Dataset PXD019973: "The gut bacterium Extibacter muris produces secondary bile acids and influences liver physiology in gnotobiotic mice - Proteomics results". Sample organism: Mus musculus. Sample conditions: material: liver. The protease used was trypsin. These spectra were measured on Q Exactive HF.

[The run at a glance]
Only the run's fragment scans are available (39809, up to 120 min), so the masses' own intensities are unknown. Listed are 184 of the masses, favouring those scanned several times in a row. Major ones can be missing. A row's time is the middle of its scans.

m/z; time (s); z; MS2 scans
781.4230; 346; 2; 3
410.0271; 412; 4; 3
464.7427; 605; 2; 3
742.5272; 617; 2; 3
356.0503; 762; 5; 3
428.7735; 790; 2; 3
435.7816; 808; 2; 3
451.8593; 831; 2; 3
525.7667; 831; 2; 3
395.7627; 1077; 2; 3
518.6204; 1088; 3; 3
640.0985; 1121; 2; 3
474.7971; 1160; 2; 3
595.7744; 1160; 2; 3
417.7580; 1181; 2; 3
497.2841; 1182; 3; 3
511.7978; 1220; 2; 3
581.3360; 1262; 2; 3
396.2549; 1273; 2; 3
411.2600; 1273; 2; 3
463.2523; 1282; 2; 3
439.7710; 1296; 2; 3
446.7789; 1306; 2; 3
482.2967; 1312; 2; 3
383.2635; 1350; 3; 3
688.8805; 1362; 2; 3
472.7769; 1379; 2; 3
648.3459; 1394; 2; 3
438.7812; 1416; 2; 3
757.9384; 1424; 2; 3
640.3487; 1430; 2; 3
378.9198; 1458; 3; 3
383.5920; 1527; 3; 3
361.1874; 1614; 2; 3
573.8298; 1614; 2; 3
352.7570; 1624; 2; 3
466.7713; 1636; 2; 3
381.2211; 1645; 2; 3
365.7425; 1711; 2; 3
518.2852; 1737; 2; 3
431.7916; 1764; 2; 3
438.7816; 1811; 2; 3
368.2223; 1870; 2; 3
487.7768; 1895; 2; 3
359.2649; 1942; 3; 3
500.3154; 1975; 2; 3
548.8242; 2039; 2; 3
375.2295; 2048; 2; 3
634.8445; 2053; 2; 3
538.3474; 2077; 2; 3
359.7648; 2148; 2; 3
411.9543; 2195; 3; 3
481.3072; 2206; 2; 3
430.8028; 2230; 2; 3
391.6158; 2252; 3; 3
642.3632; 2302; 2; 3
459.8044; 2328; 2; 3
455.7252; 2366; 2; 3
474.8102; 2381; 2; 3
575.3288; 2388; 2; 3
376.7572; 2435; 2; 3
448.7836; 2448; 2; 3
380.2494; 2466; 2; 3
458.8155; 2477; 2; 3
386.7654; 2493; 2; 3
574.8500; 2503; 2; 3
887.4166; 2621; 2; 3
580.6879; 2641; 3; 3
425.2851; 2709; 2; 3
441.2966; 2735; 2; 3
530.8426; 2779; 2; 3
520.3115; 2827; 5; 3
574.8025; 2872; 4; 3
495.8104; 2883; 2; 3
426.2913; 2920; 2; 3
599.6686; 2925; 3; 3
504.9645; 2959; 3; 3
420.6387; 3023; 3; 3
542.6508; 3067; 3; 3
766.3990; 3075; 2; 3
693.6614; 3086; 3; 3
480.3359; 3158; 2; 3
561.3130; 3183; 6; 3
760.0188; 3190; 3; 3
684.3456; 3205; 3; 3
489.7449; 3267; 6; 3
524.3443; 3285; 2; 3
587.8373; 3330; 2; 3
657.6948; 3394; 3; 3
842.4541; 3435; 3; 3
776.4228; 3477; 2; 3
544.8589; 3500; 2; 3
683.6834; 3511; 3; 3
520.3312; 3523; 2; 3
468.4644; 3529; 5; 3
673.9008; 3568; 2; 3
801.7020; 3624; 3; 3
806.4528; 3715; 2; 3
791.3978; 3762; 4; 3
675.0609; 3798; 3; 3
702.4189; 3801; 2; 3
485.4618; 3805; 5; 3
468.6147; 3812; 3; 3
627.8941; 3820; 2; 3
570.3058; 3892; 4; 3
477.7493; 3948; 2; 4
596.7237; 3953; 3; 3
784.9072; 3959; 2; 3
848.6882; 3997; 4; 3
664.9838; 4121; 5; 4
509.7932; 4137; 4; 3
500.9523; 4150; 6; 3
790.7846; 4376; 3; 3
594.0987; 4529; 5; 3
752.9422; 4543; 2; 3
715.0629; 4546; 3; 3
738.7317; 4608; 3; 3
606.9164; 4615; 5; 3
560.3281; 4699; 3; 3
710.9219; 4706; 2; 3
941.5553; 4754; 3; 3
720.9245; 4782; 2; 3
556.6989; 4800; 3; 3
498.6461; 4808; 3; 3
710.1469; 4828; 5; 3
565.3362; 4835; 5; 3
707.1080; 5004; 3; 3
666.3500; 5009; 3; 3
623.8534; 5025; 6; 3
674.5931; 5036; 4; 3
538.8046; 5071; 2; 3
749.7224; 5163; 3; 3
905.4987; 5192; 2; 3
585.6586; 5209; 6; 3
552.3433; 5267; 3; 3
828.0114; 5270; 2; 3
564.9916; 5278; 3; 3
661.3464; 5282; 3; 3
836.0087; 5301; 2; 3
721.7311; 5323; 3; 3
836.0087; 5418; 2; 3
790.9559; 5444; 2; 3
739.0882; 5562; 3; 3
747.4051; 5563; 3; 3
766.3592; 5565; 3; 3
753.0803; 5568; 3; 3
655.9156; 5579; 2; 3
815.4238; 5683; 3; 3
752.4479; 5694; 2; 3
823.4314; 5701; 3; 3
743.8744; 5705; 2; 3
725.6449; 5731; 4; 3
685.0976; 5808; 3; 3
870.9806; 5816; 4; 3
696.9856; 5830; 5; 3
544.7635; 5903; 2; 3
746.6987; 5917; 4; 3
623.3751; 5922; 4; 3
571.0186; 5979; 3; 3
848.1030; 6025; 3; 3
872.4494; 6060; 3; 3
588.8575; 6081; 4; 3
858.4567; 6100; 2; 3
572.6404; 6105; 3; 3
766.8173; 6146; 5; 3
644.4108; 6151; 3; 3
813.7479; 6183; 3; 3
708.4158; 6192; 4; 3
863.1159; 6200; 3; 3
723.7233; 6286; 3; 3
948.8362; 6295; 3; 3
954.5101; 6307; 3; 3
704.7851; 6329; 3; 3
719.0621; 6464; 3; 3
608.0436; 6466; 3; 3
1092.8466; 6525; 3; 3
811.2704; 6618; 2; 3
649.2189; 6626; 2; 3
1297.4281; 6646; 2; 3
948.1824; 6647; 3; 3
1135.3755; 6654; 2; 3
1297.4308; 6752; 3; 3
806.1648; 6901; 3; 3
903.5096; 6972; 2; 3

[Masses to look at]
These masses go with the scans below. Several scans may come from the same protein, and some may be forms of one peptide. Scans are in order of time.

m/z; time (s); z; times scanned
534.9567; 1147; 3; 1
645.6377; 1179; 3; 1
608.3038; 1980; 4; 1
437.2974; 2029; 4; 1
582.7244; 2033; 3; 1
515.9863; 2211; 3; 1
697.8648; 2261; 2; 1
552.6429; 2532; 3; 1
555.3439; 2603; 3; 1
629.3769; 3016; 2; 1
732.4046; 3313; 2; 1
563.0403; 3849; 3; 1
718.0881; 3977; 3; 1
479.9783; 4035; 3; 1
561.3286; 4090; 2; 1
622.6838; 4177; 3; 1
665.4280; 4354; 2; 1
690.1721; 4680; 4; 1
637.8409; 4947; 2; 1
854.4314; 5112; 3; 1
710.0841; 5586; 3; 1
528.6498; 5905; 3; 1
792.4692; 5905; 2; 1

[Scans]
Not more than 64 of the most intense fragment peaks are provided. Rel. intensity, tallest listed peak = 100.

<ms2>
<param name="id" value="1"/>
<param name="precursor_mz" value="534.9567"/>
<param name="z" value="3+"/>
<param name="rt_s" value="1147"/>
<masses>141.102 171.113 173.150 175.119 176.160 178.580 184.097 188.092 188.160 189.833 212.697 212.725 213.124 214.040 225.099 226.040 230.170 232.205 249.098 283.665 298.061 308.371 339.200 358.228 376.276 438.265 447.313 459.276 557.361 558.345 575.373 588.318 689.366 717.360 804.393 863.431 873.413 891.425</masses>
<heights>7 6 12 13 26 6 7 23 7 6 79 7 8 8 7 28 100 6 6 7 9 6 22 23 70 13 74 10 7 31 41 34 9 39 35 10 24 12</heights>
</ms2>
Ion assignments: y(1) 376.28 | y(2) 447.31 | y(3) 575.37 | b(1) 358.23 | b(2) 459.28 | b(3) 588.32 | b(4) 717.36 | b(5) 804.39 | b(6) 891.43 | y(3)-H2O 557.36 | y(3)-NH3 558.35 | b(6)-H2O 873.41 | a(4) 689.37 | a(6) 863.43 | internal-SH 225.10 | tag ion 230.17
Matches:
1. (tmt)-QTEESSHQAK(tmt) (99%)

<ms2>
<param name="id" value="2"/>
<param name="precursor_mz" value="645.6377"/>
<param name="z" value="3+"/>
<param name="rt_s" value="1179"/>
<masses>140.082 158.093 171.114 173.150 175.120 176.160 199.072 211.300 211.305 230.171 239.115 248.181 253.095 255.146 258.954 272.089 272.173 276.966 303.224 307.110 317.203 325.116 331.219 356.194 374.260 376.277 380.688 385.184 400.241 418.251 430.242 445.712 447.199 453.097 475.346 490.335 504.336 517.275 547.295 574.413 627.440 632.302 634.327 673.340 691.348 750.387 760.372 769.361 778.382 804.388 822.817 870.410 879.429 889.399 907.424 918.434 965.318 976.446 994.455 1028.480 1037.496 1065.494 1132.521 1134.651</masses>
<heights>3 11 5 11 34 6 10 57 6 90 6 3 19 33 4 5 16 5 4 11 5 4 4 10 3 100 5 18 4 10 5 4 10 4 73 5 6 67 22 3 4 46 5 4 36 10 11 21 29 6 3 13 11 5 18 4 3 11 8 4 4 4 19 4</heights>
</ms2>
Ion assignments: y(1) 175.12 | y(2) 272.17 | y(4) 430.24 | y(5) 517.28 | y(6) 632.30 | y(7) 769.36 | y(7) 2+ 385.18 | y(8) 870.41 | y(10) 1028.48 | b(1) 317.20 | b(2) 418.25 | b(3) 547.30 | b(4) 634.33 | b(5) 691.35 | b(6) 778.38 | b(7) 907.42 | b(8) 994.46 | b(9) 1065.49 | y(1)-NH3 158.09 | y(2)-NH3 255.15 | b(2)-H2O 400.24 | b(5)-H2O 673.34 | b(6)-H2O 760.37 | b(8)-H2O 976.45 | a(6) 750.39 | a(7) 879.43 | a(9) 1037.50 | internal-TH 239.12 | internal-HD 253.10 | tag ion 230.17
Matches:
1. (tmt)-STESGSESATHDSSAPR (99%)

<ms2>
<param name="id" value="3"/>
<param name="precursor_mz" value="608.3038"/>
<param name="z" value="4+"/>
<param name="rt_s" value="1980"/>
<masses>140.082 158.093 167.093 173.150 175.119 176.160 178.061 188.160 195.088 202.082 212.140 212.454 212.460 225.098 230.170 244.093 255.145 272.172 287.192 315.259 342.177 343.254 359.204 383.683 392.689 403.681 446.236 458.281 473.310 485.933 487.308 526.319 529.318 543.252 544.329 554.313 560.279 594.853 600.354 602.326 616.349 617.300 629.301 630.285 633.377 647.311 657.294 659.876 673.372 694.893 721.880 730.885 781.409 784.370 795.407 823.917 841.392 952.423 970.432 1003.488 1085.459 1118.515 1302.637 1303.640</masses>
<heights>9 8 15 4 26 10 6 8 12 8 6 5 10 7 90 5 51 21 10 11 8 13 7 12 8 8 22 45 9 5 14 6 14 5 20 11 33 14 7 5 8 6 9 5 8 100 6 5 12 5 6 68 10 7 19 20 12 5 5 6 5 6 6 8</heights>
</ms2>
Ion assignments: y(1) 175.12 | y(2) 272.17 | y(3) 359.20 | y(4) 446.24 | y(5) 560.28 | y(6) 647.31 | y(7) 784.37 | y(7) 2+ 392.69 | y(8) 841.39 | y(9) 970.43 | y(10) 1085.46 | b(1) 343.25 | b(2) 458.28 | b(3) 529.32 | b(4) 616.35 | b(5) 2+ 487.31 | b(6) 2+ 544.33 | b(8) 2+ 673.37 | b(9) 2+ 730.89 | b(10) 2+ 795.41 | b(11) 2+ 823.92 | y(1)-NH3 158.09 | y(2)-NH3 255.15 | y(3)-NH3 342.18 | y(5)-NH3 543.25 | y(6)-H2O 629.30 | y(6)-NH3 630.29 | y(7)-H2O 2+ 383.68 | y(9)-H2O 952.42 | b(9)-H2O 2+ 721.88 | a(1) 315.26 | internal-GH-CO 167.09 | internal-GH 195.09 | internal-SN 202.08 | internal-HS 225.10 | internal-NE 244.09 | tag ion 230.17
Matches:
1. (tmt)-IDASK(tmt)NEEDEGHSNSSPR (99%)

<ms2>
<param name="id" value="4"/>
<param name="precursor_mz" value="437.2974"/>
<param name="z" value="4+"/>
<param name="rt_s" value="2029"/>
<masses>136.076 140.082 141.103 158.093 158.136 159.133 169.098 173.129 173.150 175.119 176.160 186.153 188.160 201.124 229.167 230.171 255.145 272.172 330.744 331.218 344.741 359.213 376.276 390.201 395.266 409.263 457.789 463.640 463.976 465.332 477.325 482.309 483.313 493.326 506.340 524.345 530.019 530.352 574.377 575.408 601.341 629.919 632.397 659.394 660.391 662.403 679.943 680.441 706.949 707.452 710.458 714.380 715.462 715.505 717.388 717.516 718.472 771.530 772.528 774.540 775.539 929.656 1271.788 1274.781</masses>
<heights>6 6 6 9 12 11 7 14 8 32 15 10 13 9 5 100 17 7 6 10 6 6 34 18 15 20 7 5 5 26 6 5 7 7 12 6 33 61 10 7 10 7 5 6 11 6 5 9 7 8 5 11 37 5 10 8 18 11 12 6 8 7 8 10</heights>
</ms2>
Ion assignments: y(1) 376.28 | y(4) 929.66 | y(4) 2+ 465.33 | b(1) 331.22 | b(2) 2+ 344.74 | b(3) 2+ 409.26 | b(4) 2+ 457.79 | tag ion 230.17
Matches:
1. (tmt)-TK(tmt)EPVK(tmt)K(tmt) (90%)

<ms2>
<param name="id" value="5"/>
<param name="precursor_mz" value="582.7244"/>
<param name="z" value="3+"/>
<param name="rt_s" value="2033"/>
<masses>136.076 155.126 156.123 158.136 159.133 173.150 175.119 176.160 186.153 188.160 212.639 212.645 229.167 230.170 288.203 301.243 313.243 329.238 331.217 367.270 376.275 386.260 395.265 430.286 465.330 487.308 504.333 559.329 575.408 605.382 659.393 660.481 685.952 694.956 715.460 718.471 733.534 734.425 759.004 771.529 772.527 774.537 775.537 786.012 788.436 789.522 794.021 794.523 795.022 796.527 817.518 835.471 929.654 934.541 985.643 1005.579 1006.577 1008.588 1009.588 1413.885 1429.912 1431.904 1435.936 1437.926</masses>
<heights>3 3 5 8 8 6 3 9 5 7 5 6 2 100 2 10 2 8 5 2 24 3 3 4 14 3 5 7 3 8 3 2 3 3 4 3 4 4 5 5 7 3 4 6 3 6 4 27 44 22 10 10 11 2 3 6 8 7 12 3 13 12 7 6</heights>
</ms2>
The same neutral mass as scan 4, at another charge and at about the same time. Recurring here: scan 4's b(1), y(1), y(4) and y(4) 2+.
Ion assignments: y(1) 376.28 | y(2) 733.53 | y(2) 2+ 367.27 | y(4) 929.65 | y(4) 2+ 465.33 | b(1) 331.22 | b(3) 817.52 | b(6) 2+ 685.95 | a(2) 660.48 | a(3) 789.52 | tag ion 230.17
Matches:
1. (tmt)-TK(tmt)EPVK(tmt)K(tmt) (90%)

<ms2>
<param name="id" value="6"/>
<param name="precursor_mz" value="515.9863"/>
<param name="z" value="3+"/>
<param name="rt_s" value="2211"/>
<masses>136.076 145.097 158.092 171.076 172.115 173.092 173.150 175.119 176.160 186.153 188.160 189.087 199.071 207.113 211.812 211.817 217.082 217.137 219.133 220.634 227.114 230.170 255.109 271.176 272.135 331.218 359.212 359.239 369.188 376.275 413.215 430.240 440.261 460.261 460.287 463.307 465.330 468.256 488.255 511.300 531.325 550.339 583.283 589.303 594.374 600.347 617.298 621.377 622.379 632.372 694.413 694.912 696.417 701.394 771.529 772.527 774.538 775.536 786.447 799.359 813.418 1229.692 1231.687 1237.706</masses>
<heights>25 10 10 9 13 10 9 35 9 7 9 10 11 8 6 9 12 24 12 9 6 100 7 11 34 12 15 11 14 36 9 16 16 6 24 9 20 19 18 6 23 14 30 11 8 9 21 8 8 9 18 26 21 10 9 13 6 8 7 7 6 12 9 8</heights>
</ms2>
Ion assignments: y(1) 376.28 | y(4) 2+ 465.33 | y(6) 2+ 594.37 | b(1) 359.21 | b(2) 488.26 | b(3) 617.30 | b(5) 813.42 | a(1) 331.22 | a(2) 460.26 | a(3) 589.30 | tag ion 230.17
Matches:
1. (tmt)-EEEPVK(tmt)K(tmt) (99%)

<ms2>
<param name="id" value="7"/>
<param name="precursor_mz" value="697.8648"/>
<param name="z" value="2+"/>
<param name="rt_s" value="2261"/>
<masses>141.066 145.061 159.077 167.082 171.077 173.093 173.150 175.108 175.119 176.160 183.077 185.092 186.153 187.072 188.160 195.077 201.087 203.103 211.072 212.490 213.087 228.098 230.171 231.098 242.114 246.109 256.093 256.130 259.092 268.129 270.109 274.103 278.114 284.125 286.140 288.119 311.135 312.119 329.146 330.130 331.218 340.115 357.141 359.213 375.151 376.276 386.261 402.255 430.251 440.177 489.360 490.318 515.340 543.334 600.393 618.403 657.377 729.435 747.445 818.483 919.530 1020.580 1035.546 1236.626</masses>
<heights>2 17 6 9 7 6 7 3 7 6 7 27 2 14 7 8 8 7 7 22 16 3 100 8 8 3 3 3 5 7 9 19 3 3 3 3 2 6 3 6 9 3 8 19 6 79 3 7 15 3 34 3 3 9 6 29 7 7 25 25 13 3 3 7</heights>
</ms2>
Ion assignments: y(1) 376.28 | y(2) 489.36 | y(3) 618.40 | y(4) 747.45 | y(5) 818.48 | y(6) 919.53 | y(7) 1020.58 | b(2) 145.06 | b(3) 274.10 | b(4) 375.15 | y(3)-H2O 600.39 | y(4)-H2O 729.44 | b(3)-H2O 256.09 | b(4)-H2O 357.14 | a(3) 246.11 | internal-GET-H2O 270.11 | internal-GET 288.12 | internal-AEE-H2O 312.12 | internal-AEE 330.13 | tag ion 230.17
Matches:
1. SGETTTAEEIK(tmt) (99%)

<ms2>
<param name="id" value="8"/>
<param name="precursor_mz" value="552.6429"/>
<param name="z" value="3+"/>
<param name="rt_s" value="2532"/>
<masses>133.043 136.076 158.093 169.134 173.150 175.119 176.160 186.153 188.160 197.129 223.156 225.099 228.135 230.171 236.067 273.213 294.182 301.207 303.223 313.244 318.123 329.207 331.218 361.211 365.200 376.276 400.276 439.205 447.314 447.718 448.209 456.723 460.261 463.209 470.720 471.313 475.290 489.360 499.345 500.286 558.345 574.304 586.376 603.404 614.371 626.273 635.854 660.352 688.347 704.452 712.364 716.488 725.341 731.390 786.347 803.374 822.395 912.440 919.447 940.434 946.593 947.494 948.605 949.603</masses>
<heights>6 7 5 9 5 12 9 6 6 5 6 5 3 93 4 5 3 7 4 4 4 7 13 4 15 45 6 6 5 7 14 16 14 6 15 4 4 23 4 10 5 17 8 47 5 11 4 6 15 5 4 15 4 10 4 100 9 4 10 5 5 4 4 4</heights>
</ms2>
Ion assignments: y(1) 376.28 | y(2) 489.36 | y(3) 603.40 | y(4) 716.49 | b(1) 331.22 | b(2) 460.26 | b(3) 574.30 | b(4) 688.35 | b(5) 803.37 | b(6) 940.43 | b(6) 2+ 470.72 | y(3)-NH3 586.38 | b(5)-NH3 786.35 | a(1) 303.22 | a(4) 660.35 | a(6) 912.44 | internal-IN 228.14 | tag ion 230.17
Matches:
1. (tmt)-TENNDHINLK(tmt) (99%)

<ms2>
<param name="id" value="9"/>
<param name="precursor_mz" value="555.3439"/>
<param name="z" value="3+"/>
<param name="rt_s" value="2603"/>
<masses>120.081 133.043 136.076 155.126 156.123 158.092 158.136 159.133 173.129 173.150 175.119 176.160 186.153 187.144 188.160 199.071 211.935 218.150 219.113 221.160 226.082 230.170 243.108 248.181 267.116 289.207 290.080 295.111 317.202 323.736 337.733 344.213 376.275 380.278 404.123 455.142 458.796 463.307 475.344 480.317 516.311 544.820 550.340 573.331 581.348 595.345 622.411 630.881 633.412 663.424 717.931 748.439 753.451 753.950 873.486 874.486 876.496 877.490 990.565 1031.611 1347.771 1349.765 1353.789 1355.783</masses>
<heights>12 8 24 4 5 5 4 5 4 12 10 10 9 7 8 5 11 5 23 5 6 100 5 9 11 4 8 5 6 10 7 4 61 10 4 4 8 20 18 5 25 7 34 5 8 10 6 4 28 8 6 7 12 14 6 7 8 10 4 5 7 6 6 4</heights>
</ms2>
Ion assignments: y(1) 376.28 | y(2) 475.34 | y(4) 633.41 | y(5) 748.44 | y(6) 877.49 | y(7) 990.57 | b(1) 317.20 | b(2) 2+ 337.73 | b(4) 2+ 458.80 | b(5) 1031.61 | b(5) 2+ 516.31 | b(6) 2+ 544.82 | b(7) 2+ 595.35 | a(1) 289.21 | tag ion 230.17
Matches:
1. (tmt)-SK(tmt)IEDGTVK(tmt) (99%)

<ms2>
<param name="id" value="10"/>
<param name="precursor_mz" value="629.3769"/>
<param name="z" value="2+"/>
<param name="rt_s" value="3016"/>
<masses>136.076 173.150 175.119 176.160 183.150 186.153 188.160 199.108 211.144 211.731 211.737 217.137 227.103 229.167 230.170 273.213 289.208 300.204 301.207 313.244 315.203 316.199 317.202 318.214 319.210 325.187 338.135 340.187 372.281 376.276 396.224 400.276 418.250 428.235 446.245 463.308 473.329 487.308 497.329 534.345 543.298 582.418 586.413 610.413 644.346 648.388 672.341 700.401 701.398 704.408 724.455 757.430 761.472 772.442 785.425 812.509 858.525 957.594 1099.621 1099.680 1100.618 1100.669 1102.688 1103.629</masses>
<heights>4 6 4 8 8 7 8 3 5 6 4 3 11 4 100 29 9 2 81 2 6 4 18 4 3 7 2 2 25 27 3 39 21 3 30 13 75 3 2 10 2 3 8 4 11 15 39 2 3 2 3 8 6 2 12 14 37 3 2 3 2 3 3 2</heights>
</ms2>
Ion assignments: y(1) 376.28 | y(2) 473.33 | y(3) 586.41 | y(5) 812.51 | b(1) 317.20 | b(2) 446.25 | b(3) 543.30 | b(4) 672.34 | b(5) 785.43 | b(2)-H2O 428.24 | a(1) 289.21 | a(2) 418.25 | a(4) 644.35 | a(5) 757.43 | internal-PEI 340.19 | tag ion 230.17
Matches:
1. (tmt)-SEPEIPK(tmt) (99%)

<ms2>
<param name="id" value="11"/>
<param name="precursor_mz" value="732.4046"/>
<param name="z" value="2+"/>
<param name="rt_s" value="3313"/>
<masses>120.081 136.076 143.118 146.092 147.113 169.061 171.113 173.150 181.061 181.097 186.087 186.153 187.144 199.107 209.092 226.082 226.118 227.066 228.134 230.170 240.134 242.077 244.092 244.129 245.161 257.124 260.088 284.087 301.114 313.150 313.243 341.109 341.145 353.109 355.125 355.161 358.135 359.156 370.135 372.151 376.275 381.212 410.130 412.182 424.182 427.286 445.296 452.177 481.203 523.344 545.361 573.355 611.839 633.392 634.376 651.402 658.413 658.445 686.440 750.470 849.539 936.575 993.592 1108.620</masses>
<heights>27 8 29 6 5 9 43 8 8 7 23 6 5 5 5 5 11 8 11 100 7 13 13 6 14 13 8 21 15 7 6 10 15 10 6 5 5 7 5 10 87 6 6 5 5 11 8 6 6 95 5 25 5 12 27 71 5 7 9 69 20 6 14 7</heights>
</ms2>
Ion assignments: y(1) 376.28 | y(2) 523.34 | y(3) 651.40 | y(4) 750.47 | y(5) 849.54 | y(6) 936.58 | y(7) 993.59 | y(8) 1108.62 | b(2) 171.11 | b(3) 228.13 | y(3)-H2O 633.39 | y(3)-NH3 634.38 | a(2) 143.12 | internal-GQ 186.09 | internal-GSV-H2O 226.12 | internal-DGS-H2O 242.08 | internal-QD 244.09 | internal-GSV 244.13 | internal-AGQ 257.12 | internal-DGS 260.09 | internal-GQD 301.11 | internal-GQDG 358.14 | internal-DGSV 359.16 | internal-AGQD 372.15 | Imm-F 120.08 | tag ion 230.17
Matches:
1. VAGQDGSVVQFK(tmt) (99%)

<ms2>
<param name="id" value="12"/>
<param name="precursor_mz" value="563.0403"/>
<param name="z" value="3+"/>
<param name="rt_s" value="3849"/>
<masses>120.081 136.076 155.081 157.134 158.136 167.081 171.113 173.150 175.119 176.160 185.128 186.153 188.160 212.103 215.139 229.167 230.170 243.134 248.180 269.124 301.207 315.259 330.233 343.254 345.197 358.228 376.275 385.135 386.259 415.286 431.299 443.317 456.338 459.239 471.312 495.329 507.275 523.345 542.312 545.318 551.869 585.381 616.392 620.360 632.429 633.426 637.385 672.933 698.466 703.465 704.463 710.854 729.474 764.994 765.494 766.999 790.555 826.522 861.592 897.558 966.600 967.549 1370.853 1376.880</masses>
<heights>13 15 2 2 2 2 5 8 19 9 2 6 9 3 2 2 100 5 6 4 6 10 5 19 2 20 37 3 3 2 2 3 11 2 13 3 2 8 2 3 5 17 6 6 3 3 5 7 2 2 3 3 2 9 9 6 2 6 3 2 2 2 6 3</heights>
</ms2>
Ion assignments: y(1) 376.28 | y(3) 790.56 | y(4) 861.59 | y(4) 2+ 431.30 | y(5) 2+ 495.33 | y(6) 2+ 551.87 | y(7) 2+ 616.39 | y(8) 2+ 672.93 | b(1) 343.25 | b(2) 456.34 | b(3) 585.38 | b(4) 698.47 | b(5) 826.52 | b(6) 897.56 | a(1) 315.26 | tag ion 230.17
Matches:
1. (tmt)-LLELQAGK(tmt)K(tmt) (99%)

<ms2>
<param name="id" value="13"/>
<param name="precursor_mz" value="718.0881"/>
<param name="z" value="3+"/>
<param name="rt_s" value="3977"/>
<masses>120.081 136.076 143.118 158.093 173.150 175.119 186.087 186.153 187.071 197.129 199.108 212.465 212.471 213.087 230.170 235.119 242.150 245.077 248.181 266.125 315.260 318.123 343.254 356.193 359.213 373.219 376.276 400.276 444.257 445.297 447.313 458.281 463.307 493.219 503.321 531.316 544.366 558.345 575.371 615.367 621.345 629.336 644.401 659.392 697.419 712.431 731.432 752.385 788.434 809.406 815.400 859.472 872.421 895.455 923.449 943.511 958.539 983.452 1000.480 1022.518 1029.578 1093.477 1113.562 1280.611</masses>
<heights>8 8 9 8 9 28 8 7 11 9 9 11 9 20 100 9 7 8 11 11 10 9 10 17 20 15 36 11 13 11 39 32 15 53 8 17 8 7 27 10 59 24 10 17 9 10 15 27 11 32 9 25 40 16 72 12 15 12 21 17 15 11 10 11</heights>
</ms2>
Ion assignments: y(1) 376.28 | y(2) 447.31 | y(3) 575.37 | y(4) 712.43 | b(2) 445.30 | b(3) 544.37 | b(4) 659.39 | b(5) 788.43 | b(6) 859.47 | b(7) 958.54 | b(8) 1029.58 | y(3)-NH3 558.35 | tag ion 230.17
Matches:
1. SK(tmt)VDEAVAVLQAHQAK(tmt) (99%)

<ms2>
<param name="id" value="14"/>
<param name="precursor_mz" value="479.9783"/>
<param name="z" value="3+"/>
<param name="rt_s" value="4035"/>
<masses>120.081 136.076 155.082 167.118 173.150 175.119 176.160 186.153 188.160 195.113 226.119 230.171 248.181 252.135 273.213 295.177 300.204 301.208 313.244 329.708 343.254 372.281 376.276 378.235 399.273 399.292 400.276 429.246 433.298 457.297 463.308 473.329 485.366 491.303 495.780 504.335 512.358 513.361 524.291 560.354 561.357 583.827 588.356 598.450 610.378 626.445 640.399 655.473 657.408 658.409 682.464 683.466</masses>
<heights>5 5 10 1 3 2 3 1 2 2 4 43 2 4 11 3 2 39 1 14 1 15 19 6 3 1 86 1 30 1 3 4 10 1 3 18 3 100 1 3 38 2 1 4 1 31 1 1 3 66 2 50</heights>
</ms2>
Ion assignments: y(1) 376.28 | y(2) 433.30 | y(3) 504.34 | y(4) 561.36 | y(5) 658.41 | y(5) 2+ 329.71 | y(6) 2+ 378.24 | b(1) 301.21 | b(2) 400.28 | b(3) 513.36 | b(4) 626.45 | b(5) 683.47 | a(1) 273.21 | a(2) 372.28 | a(3) 485.37 | a(4) 598.45 | a(5) 655.47 | internal-GP 155.08 | internal-PP-CO 167.12 | internal-PP 195.11 | internal-PGA 226.12 | internal-GPP 252.14 | tag ion 230.17
Matches:
1. (tmt)-AVLLGPPGAGK(tmt) (99%)

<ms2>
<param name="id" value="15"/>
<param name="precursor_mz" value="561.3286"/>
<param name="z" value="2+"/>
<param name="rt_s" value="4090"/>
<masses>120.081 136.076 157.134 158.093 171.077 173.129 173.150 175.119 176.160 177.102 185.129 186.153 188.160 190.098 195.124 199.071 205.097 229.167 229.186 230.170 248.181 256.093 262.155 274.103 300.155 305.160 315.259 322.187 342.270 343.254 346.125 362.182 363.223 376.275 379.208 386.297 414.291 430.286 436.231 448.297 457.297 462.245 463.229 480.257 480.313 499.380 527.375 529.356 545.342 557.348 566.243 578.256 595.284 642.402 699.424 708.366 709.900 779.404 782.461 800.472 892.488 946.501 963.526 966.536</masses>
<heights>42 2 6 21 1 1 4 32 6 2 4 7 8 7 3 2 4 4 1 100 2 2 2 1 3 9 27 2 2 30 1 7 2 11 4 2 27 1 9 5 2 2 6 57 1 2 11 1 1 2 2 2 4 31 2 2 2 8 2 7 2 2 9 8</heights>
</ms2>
Ion assignments: y(1) 175.12 | y(2) 322.19 | y(3) 379.21 | y(4) 480.26 | y(5) 595.28 | y(6) 708.37 | y(7) 779.40 | b(1) 343.25 | b(2) 414.29 | b(3) 527.38 | b(4) 642.40 | b(6) 800.47 | y(1)-NH3 158.09 | y(2)-NH3 305.16 | y(3)-NH3 362.18 | y(4)-H2O 462.25 | y(4)-NH3 463.23 | y(5)-NH3 578.26 | b(6)-H2O 782.46 | a(1) 315.26 | a(2) 386.30 | a(3) 499.38 | internal-AI-CO 157.13 | internal-GF-CO 177.10 | internal-AI 185.13 | internal-GF 205.10 | internal-DTG-H2O 256.09 | internal-DTG 274.10 | internal-AID 300.16 | Imm-F 120.08 | tag ion 230.17
Matches:
1. (tmt)-IAIDTGFR (99%)

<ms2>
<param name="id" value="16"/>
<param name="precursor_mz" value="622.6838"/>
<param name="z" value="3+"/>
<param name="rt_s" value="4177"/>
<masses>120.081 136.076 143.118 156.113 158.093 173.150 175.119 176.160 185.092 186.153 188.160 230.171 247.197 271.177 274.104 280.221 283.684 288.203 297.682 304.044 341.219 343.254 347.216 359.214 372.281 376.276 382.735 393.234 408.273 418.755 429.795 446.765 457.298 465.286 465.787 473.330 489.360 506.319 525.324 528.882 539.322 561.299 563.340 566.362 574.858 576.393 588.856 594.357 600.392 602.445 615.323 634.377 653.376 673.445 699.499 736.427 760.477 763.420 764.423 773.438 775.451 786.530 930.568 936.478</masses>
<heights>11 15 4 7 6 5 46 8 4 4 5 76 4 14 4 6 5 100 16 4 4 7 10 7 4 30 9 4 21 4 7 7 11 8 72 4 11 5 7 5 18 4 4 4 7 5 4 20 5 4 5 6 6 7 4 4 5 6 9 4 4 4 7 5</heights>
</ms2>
Ion assignments: y(1) 175.12 | y(2) 288.20 | y(5) 561.30 | y(8) 936.48 | b(3) 2+ 408.27 | b(4) 930.57 | b(4) 2+ 465.79 | b(5) 2+ 539.32 | b(6) 2+ 588.86 | b(7) 2+ 653.38 | y(1)-NH3 158.09 | y(2)-NH3 271.18 | internal-TGD 274.10 | Imm-F 120.08 | tag ion 230.17
Matches:
1. (tmt)-K(tmt)LDDFVETGDIR (99%)
Another precursor seems to contribute: (tmt)-LNHVAAGLVSPSLK(tmt)/3 at m/z 622.05, with y(1) 376.28 | b(2) 457.30 | y(2) 489.36 | y(3) 576.39 | b(3) 594.36 | y(4) 673.45 | y(5) 760.48

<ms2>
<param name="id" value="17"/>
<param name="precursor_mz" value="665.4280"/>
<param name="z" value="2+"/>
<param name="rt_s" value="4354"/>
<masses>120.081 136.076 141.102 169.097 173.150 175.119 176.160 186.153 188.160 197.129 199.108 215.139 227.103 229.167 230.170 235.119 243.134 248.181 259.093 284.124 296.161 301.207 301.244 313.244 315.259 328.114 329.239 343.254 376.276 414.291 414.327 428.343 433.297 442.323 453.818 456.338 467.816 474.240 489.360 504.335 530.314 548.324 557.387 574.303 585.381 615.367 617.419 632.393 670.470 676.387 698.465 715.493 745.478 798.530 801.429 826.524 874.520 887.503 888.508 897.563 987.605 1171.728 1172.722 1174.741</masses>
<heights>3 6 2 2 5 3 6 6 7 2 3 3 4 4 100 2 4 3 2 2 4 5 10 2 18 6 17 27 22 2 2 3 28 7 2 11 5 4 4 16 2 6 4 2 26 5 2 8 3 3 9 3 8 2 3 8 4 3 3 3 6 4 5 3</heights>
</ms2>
Against scan 12, this peptide measures about 357.26 Da lighter. The peaks in common include that scan's b(1), b(2), b(3), b(4), b(5), b(6) and y(1). Moved by the same mass: that scan's y(3) to 433.30 (y(2) here), y(4) to 504.34 (y(3) here).
Ion assignments: y(1) 376.28 | y(2) 433.30 | y(3) 504.34 | y(4) 632.39 | y(5) 745.48 | y(6) 874.52 | y(7) 987.61 | b(1) 343.25 | b(2) 456.34 | b(3) 585.38 | b(4) 698.47 | b(5) 826.52 | b(6) 897.56 | y(4)-NH3 615.37 | a(1) 315.26 | a(2) 428.34 | a(3) 557.39 | a(4) 670.47 | a(5) 798.53 | internal-LE-CO 215.14 | internal-LE 243.13 | tag ion 230.17
Matches:
1. (tmt)-LLELQAGK(tmt) (99%)

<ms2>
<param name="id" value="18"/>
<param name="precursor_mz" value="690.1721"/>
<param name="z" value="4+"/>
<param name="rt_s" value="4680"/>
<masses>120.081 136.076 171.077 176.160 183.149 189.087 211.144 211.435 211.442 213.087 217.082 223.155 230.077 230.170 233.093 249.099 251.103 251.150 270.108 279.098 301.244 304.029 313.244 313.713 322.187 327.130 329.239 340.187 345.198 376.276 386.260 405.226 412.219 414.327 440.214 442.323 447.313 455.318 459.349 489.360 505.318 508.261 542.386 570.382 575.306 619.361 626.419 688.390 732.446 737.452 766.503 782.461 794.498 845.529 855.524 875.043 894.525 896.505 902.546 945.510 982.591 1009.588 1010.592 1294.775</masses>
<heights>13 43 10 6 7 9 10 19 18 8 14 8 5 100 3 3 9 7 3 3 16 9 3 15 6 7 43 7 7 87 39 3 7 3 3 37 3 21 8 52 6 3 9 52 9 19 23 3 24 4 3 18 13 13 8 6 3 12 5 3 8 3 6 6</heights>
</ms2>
Ion assignments: y(1) 376.28 | y(2) 489.36 | y(3) 626.42 | y(3) 2+ 313.71 | y(5) 855.52 | b(1) 329.24 | b(2) 442.32 | b(3) 570.38 | b(5) 782.46 | b(7) 896.51 | b(8) 1009.59 | b(10) 2+ 732.45 | y(4)-NH3 737.45 | a(1) 301.24 | a(2) 414.33 | a(3) 542.39 | internal-IP-CO 183.15 | internal-IP 211.14 | internal-PN(deam) 213.09 | internal-HL-CO 223.16 | internal-N(deam)GG 230.08 | internal-HL 251.15 | internal-PN(deam)G 270.11 | internal-PN(deam)GG 327.13 | internal-PLE 340.19 | internal-PN(deam)GGI 440.21 | internal-PK(tmt) 455.32 | internal-PK(tmt)PLE 794.50 | tag ion 230.17 | b(8) 13C 1010.59
Matches:
1. (tmt)-VIQPN(deam)GGIPK(tmt)PLEVTQHLK(tmt) via the M+1 peak (75%)

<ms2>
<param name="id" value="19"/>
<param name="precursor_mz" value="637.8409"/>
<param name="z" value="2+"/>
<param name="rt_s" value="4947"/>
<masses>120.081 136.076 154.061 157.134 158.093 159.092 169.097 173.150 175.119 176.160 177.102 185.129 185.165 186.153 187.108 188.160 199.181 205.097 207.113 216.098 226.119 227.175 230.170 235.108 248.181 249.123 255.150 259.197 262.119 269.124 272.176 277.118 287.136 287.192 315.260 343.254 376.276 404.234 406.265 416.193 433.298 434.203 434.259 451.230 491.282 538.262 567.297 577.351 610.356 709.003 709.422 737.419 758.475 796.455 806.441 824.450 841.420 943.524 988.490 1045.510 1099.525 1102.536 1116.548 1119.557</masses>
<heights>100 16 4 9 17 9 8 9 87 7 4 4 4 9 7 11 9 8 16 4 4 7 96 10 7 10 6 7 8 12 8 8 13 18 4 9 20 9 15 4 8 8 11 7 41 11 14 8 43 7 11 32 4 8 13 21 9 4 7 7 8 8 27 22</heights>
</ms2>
Ion assignments: y(1) 175.12 | y(3) 451.23 | y(4) 538.26 | y(7) 841.42 | y(8) 988.49 | b(1) 287.19 | b(2) 434.26 | b(3) 491.28 | b(5) 737.42 | b(6) 824.45 | y(1)-NH3 158.09 | y(2)-NH3 287.14 | y(3)-NH3 434.20 | b(6)-H2O 806.44 | a(1) 259.20 | a(2) 406.27 | a(5) 709.42 | a(6) 796.46 | internal-VS-H2O 169.10 | internal-FG-CO 177.10 | internal-VS 187.11 | internal-FG 205.10 | internal-SF-CO 207.11 | internal-SF 235.11 | internal-FE-CO 249.12 | internal-FE 277.12 | Imm-F 120.08 | tag ion 230.17
Matches:
1. (tmt)-GFGFVSFER (99%)

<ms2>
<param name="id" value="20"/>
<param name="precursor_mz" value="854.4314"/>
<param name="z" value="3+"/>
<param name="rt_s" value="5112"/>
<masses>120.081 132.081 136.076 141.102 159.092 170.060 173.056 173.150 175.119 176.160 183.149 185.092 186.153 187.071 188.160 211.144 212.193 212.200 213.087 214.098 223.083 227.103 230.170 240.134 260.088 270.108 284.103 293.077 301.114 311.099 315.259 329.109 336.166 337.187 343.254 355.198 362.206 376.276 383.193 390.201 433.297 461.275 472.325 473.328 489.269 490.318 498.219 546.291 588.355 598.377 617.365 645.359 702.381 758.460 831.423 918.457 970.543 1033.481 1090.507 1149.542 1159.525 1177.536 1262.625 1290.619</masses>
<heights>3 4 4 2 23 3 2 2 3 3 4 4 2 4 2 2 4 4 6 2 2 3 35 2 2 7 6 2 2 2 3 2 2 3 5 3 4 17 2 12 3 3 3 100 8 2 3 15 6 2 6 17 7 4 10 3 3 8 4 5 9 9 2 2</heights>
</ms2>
Ion assignments: no assignments
Matches: unknown
Some peaks fit a peptide that may have been co-isolated: (tmt)-C(cam)VGVGESDGSIWNPDGIDPK(tmt)/3 at m/z 854.10, with y(1) 376.28 | y(2) 473.33 | b(2) 489.27 | b(3) 546.29 | y(3) 588.36 | b(4) 645.36 | b(5) 702.38 | y(5) 758.46 | b(6) 831.42 | b(7) 918.46 | y(7) 970.54 | b(8) 1033.48 | b(9) 1090.51 | b(10) 1177.54 | b(11) 1290.62

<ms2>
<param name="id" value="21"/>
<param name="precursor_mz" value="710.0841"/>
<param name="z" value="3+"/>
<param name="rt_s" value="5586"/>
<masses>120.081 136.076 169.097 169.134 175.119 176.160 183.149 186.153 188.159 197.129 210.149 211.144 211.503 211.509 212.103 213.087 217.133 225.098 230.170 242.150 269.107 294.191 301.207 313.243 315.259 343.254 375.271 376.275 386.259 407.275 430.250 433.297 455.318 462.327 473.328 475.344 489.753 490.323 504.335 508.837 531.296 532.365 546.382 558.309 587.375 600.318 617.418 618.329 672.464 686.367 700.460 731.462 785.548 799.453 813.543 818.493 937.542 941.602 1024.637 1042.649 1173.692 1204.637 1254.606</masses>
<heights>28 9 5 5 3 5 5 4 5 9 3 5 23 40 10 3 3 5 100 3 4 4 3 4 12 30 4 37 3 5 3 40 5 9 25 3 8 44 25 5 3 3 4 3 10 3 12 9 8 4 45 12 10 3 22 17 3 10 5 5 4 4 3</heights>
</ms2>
Ion assignments: y(1) 376.28 | y(2) 433.30 | y(3) 504.34 | y(4) 617.42 | y(5) 731.46 | y(6) 818.49 | b(1) 343.25 | b(2) 490.32 | b(3) 587.38 | b(4) 700.46 | b(5) 813.54 | b(6) 941.60 | b(7) 1042.65 | b(8) 1173.69 | y(7)-H2O 937.54 | b(7)-H2O 1024.64 | a(1) 315.26 | a(2) 462.33 | a(4) 672.46 | a(5) 785.55 | internal-PL-CO 183.15 | internal-PL 211.14 | internal-HS 225.10 | internal-IQ 242.15 | internal-MH 269.11 | Imm-F 120.08 | tag ion 230.17
Matches:
1. (tmt)-LFPLIQTMHSNLAGK(tmt) (99%)

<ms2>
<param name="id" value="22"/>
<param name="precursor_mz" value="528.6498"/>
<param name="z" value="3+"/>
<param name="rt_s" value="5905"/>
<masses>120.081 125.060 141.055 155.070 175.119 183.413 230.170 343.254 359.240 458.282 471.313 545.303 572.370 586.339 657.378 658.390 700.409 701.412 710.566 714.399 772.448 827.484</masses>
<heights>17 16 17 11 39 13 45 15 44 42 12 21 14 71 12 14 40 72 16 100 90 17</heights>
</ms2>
Ion assignments: y(1) 175.12 | y(3) 359.24 | y(5) 545.30 | y(6) 658.39 | b(1) 343.25 | b(2) 471.31 | b(3) 586.34 | b(4) 657.38 | b(5) 714.40 | b(6) 827.48 | tag ion 230.17
Matches:
1. (tmt)-IQDAGLVLADALR (99%)

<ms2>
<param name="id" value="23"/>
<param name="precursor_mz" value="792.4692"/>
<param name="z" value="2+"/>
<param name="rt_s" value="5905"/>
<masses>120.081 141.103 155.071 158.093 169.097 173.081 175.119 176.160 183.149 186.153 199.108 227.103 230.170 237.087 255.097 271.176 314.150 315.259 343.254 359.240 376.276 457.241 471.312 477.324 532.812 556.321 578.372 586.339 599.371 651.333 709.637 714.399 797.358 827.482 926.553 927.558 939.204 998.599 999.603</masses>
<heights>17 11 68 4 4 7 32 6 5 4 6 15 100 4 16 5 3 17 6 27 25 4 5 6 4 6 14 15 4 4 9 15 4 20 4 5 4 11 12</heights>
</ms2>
The same neutral mass as scan 22, in a different charge state and at about the same time. The peaks in common include that scan's b(1), b(2), b(3), b(5), b(6), y(1) and y(3).
Ion assignments: y(1) 175.12 | y(3) 359.24 | y(9) 927.56 | y(10) 998.60 | b(1) 343.25 | b(2) 471.31 | b(3) 586.34 | b(5) 714.40 | b(6) 827.48 | b(7) 926.55 | y(1)-NH3 158.09 | y(2)-NH3 271.18 | y(4)-NH3 457.24 | a(1) 315.26 | tag ion 230.17 | y(10) 13C 999.60
Matches:
1. (tmt)-IQDAGLVLADALR (99%)

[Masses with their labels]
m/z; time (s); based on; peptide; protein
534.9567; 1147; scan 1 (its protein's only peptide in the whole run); (tmt)-QTEESSHQAK(tmt); Lsp1 (rests on one peptide)
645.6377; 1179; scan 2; (tmt)-STESGSESATHDSSAPR; Mrps28
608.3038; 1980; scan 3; (tmt)-IDASK(tmt)NEEDEGHSNSSPR; Hnrnpd
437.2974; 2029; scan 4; (tmt)-TK(tmt)EPVK(tmt)K(tmt); Hnrnpd
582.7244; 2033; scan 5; (tmt)-TK(tmt)EPVK(tmt)K(tmt); Hnrnpd
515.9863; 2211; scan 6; (tmt)-EEEPVK(tmt)K(tmt); Hnrnpd (or a close relative)
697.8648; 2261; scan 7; SGETTTAEEIK(tmt); Acsf2
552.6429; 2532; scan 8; (tmt)-TENNDHINLK(tmt); Sumo2
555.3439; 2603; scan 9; (tmt)-SK(tmt)IEDGTVK(tmt); Akr1c14
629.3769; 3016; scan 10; (tmt)-SEPEIPK(tmt); Ak2
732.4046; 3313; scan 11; VAGQDGSVVQFK(tmt); Sumo2 (or a close relative)
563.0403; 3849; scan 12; (tmt)-LLELQAGK(tmt)K(tmt); Prkcsh
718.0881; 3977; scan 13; SK(tmt)VDEAVAVLQAHQAK(tmt); Pabpc1
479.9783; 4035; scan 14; (tmt)-AVLLGPPGAGK(tmt); Ak2
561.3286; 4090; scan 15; (tmt)-IAIDTGFR; Akr1c14
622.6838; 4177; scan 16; (tmt)-K(tmt)LDDFVETGDIR; Scarb2
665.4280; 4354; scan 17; (tmt)-LLELQAGK(tmt); Prkcsh
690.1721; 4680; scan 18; (tmt)-VIQPN(deam)GGIPK(tmt)PLEVTQHLK(tmt) via the M+1 peak (uncertain); Dsg2, if the peptide is right
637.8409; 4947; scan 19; (tmt)-GFGFVSFER; Pabpc1
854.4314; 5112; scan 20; not assigned; -
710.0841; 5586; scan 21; (tmt)-LFPLIQTMHSNLAGK(tmt); a variant or close relative of Pabpc1
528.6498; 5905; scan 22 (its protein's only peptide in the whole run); (tmt)-IQDAGLVLADALR; Adhfe1 (rests on one peptide)
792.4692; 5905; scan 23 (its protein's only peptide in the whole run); (tmt)-IQDAGLVLADALR; Adhfe1 (rests on one peptide)

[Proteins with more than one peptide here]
- Scans 3, 4, 5 and 6: 3 peptides of Heterogeneous nuclear ribonucleoprotein D0 (Hnrnpd, Q60668). These scans cover residues 68-85, 177-183 and 232-238 of its 355 residues. 1 of the peptides could also come from a close relative.
- Scans 8 and 11: 2 peptides of Small ubiquitin-related modifier 2 (Sumo2, P61957). These scans cover residues 12-33 of its 95 residues. 1 of the peptides could also come from a close relative.
- Scans 9 and 15: 2 peptides of 3-alpha-hydroxysteroid dehydrogenase type 1 (Akr1c14, Q91WT7). These scans cover residues 40-47 and 67-75 of its 323 residues.
- Scans 10 and 14: 2 peptides of Adenylate kinase 2, mitochondrial (Ak2, Q9WTP6). These scans cover residues 8-14 and 18-28 of its 239 residues.
- Scans 12 and 17: 2 peptides of Glucosidase 2 subunit beta (Prkcsh, O08795). These scans cover residues 159-167 of its 521 residues.
- Scans 13, 19 and 21: 3 peptides of Polyadenylate-binding protein 1 (Pabpc1, P29341) or of its close relatives.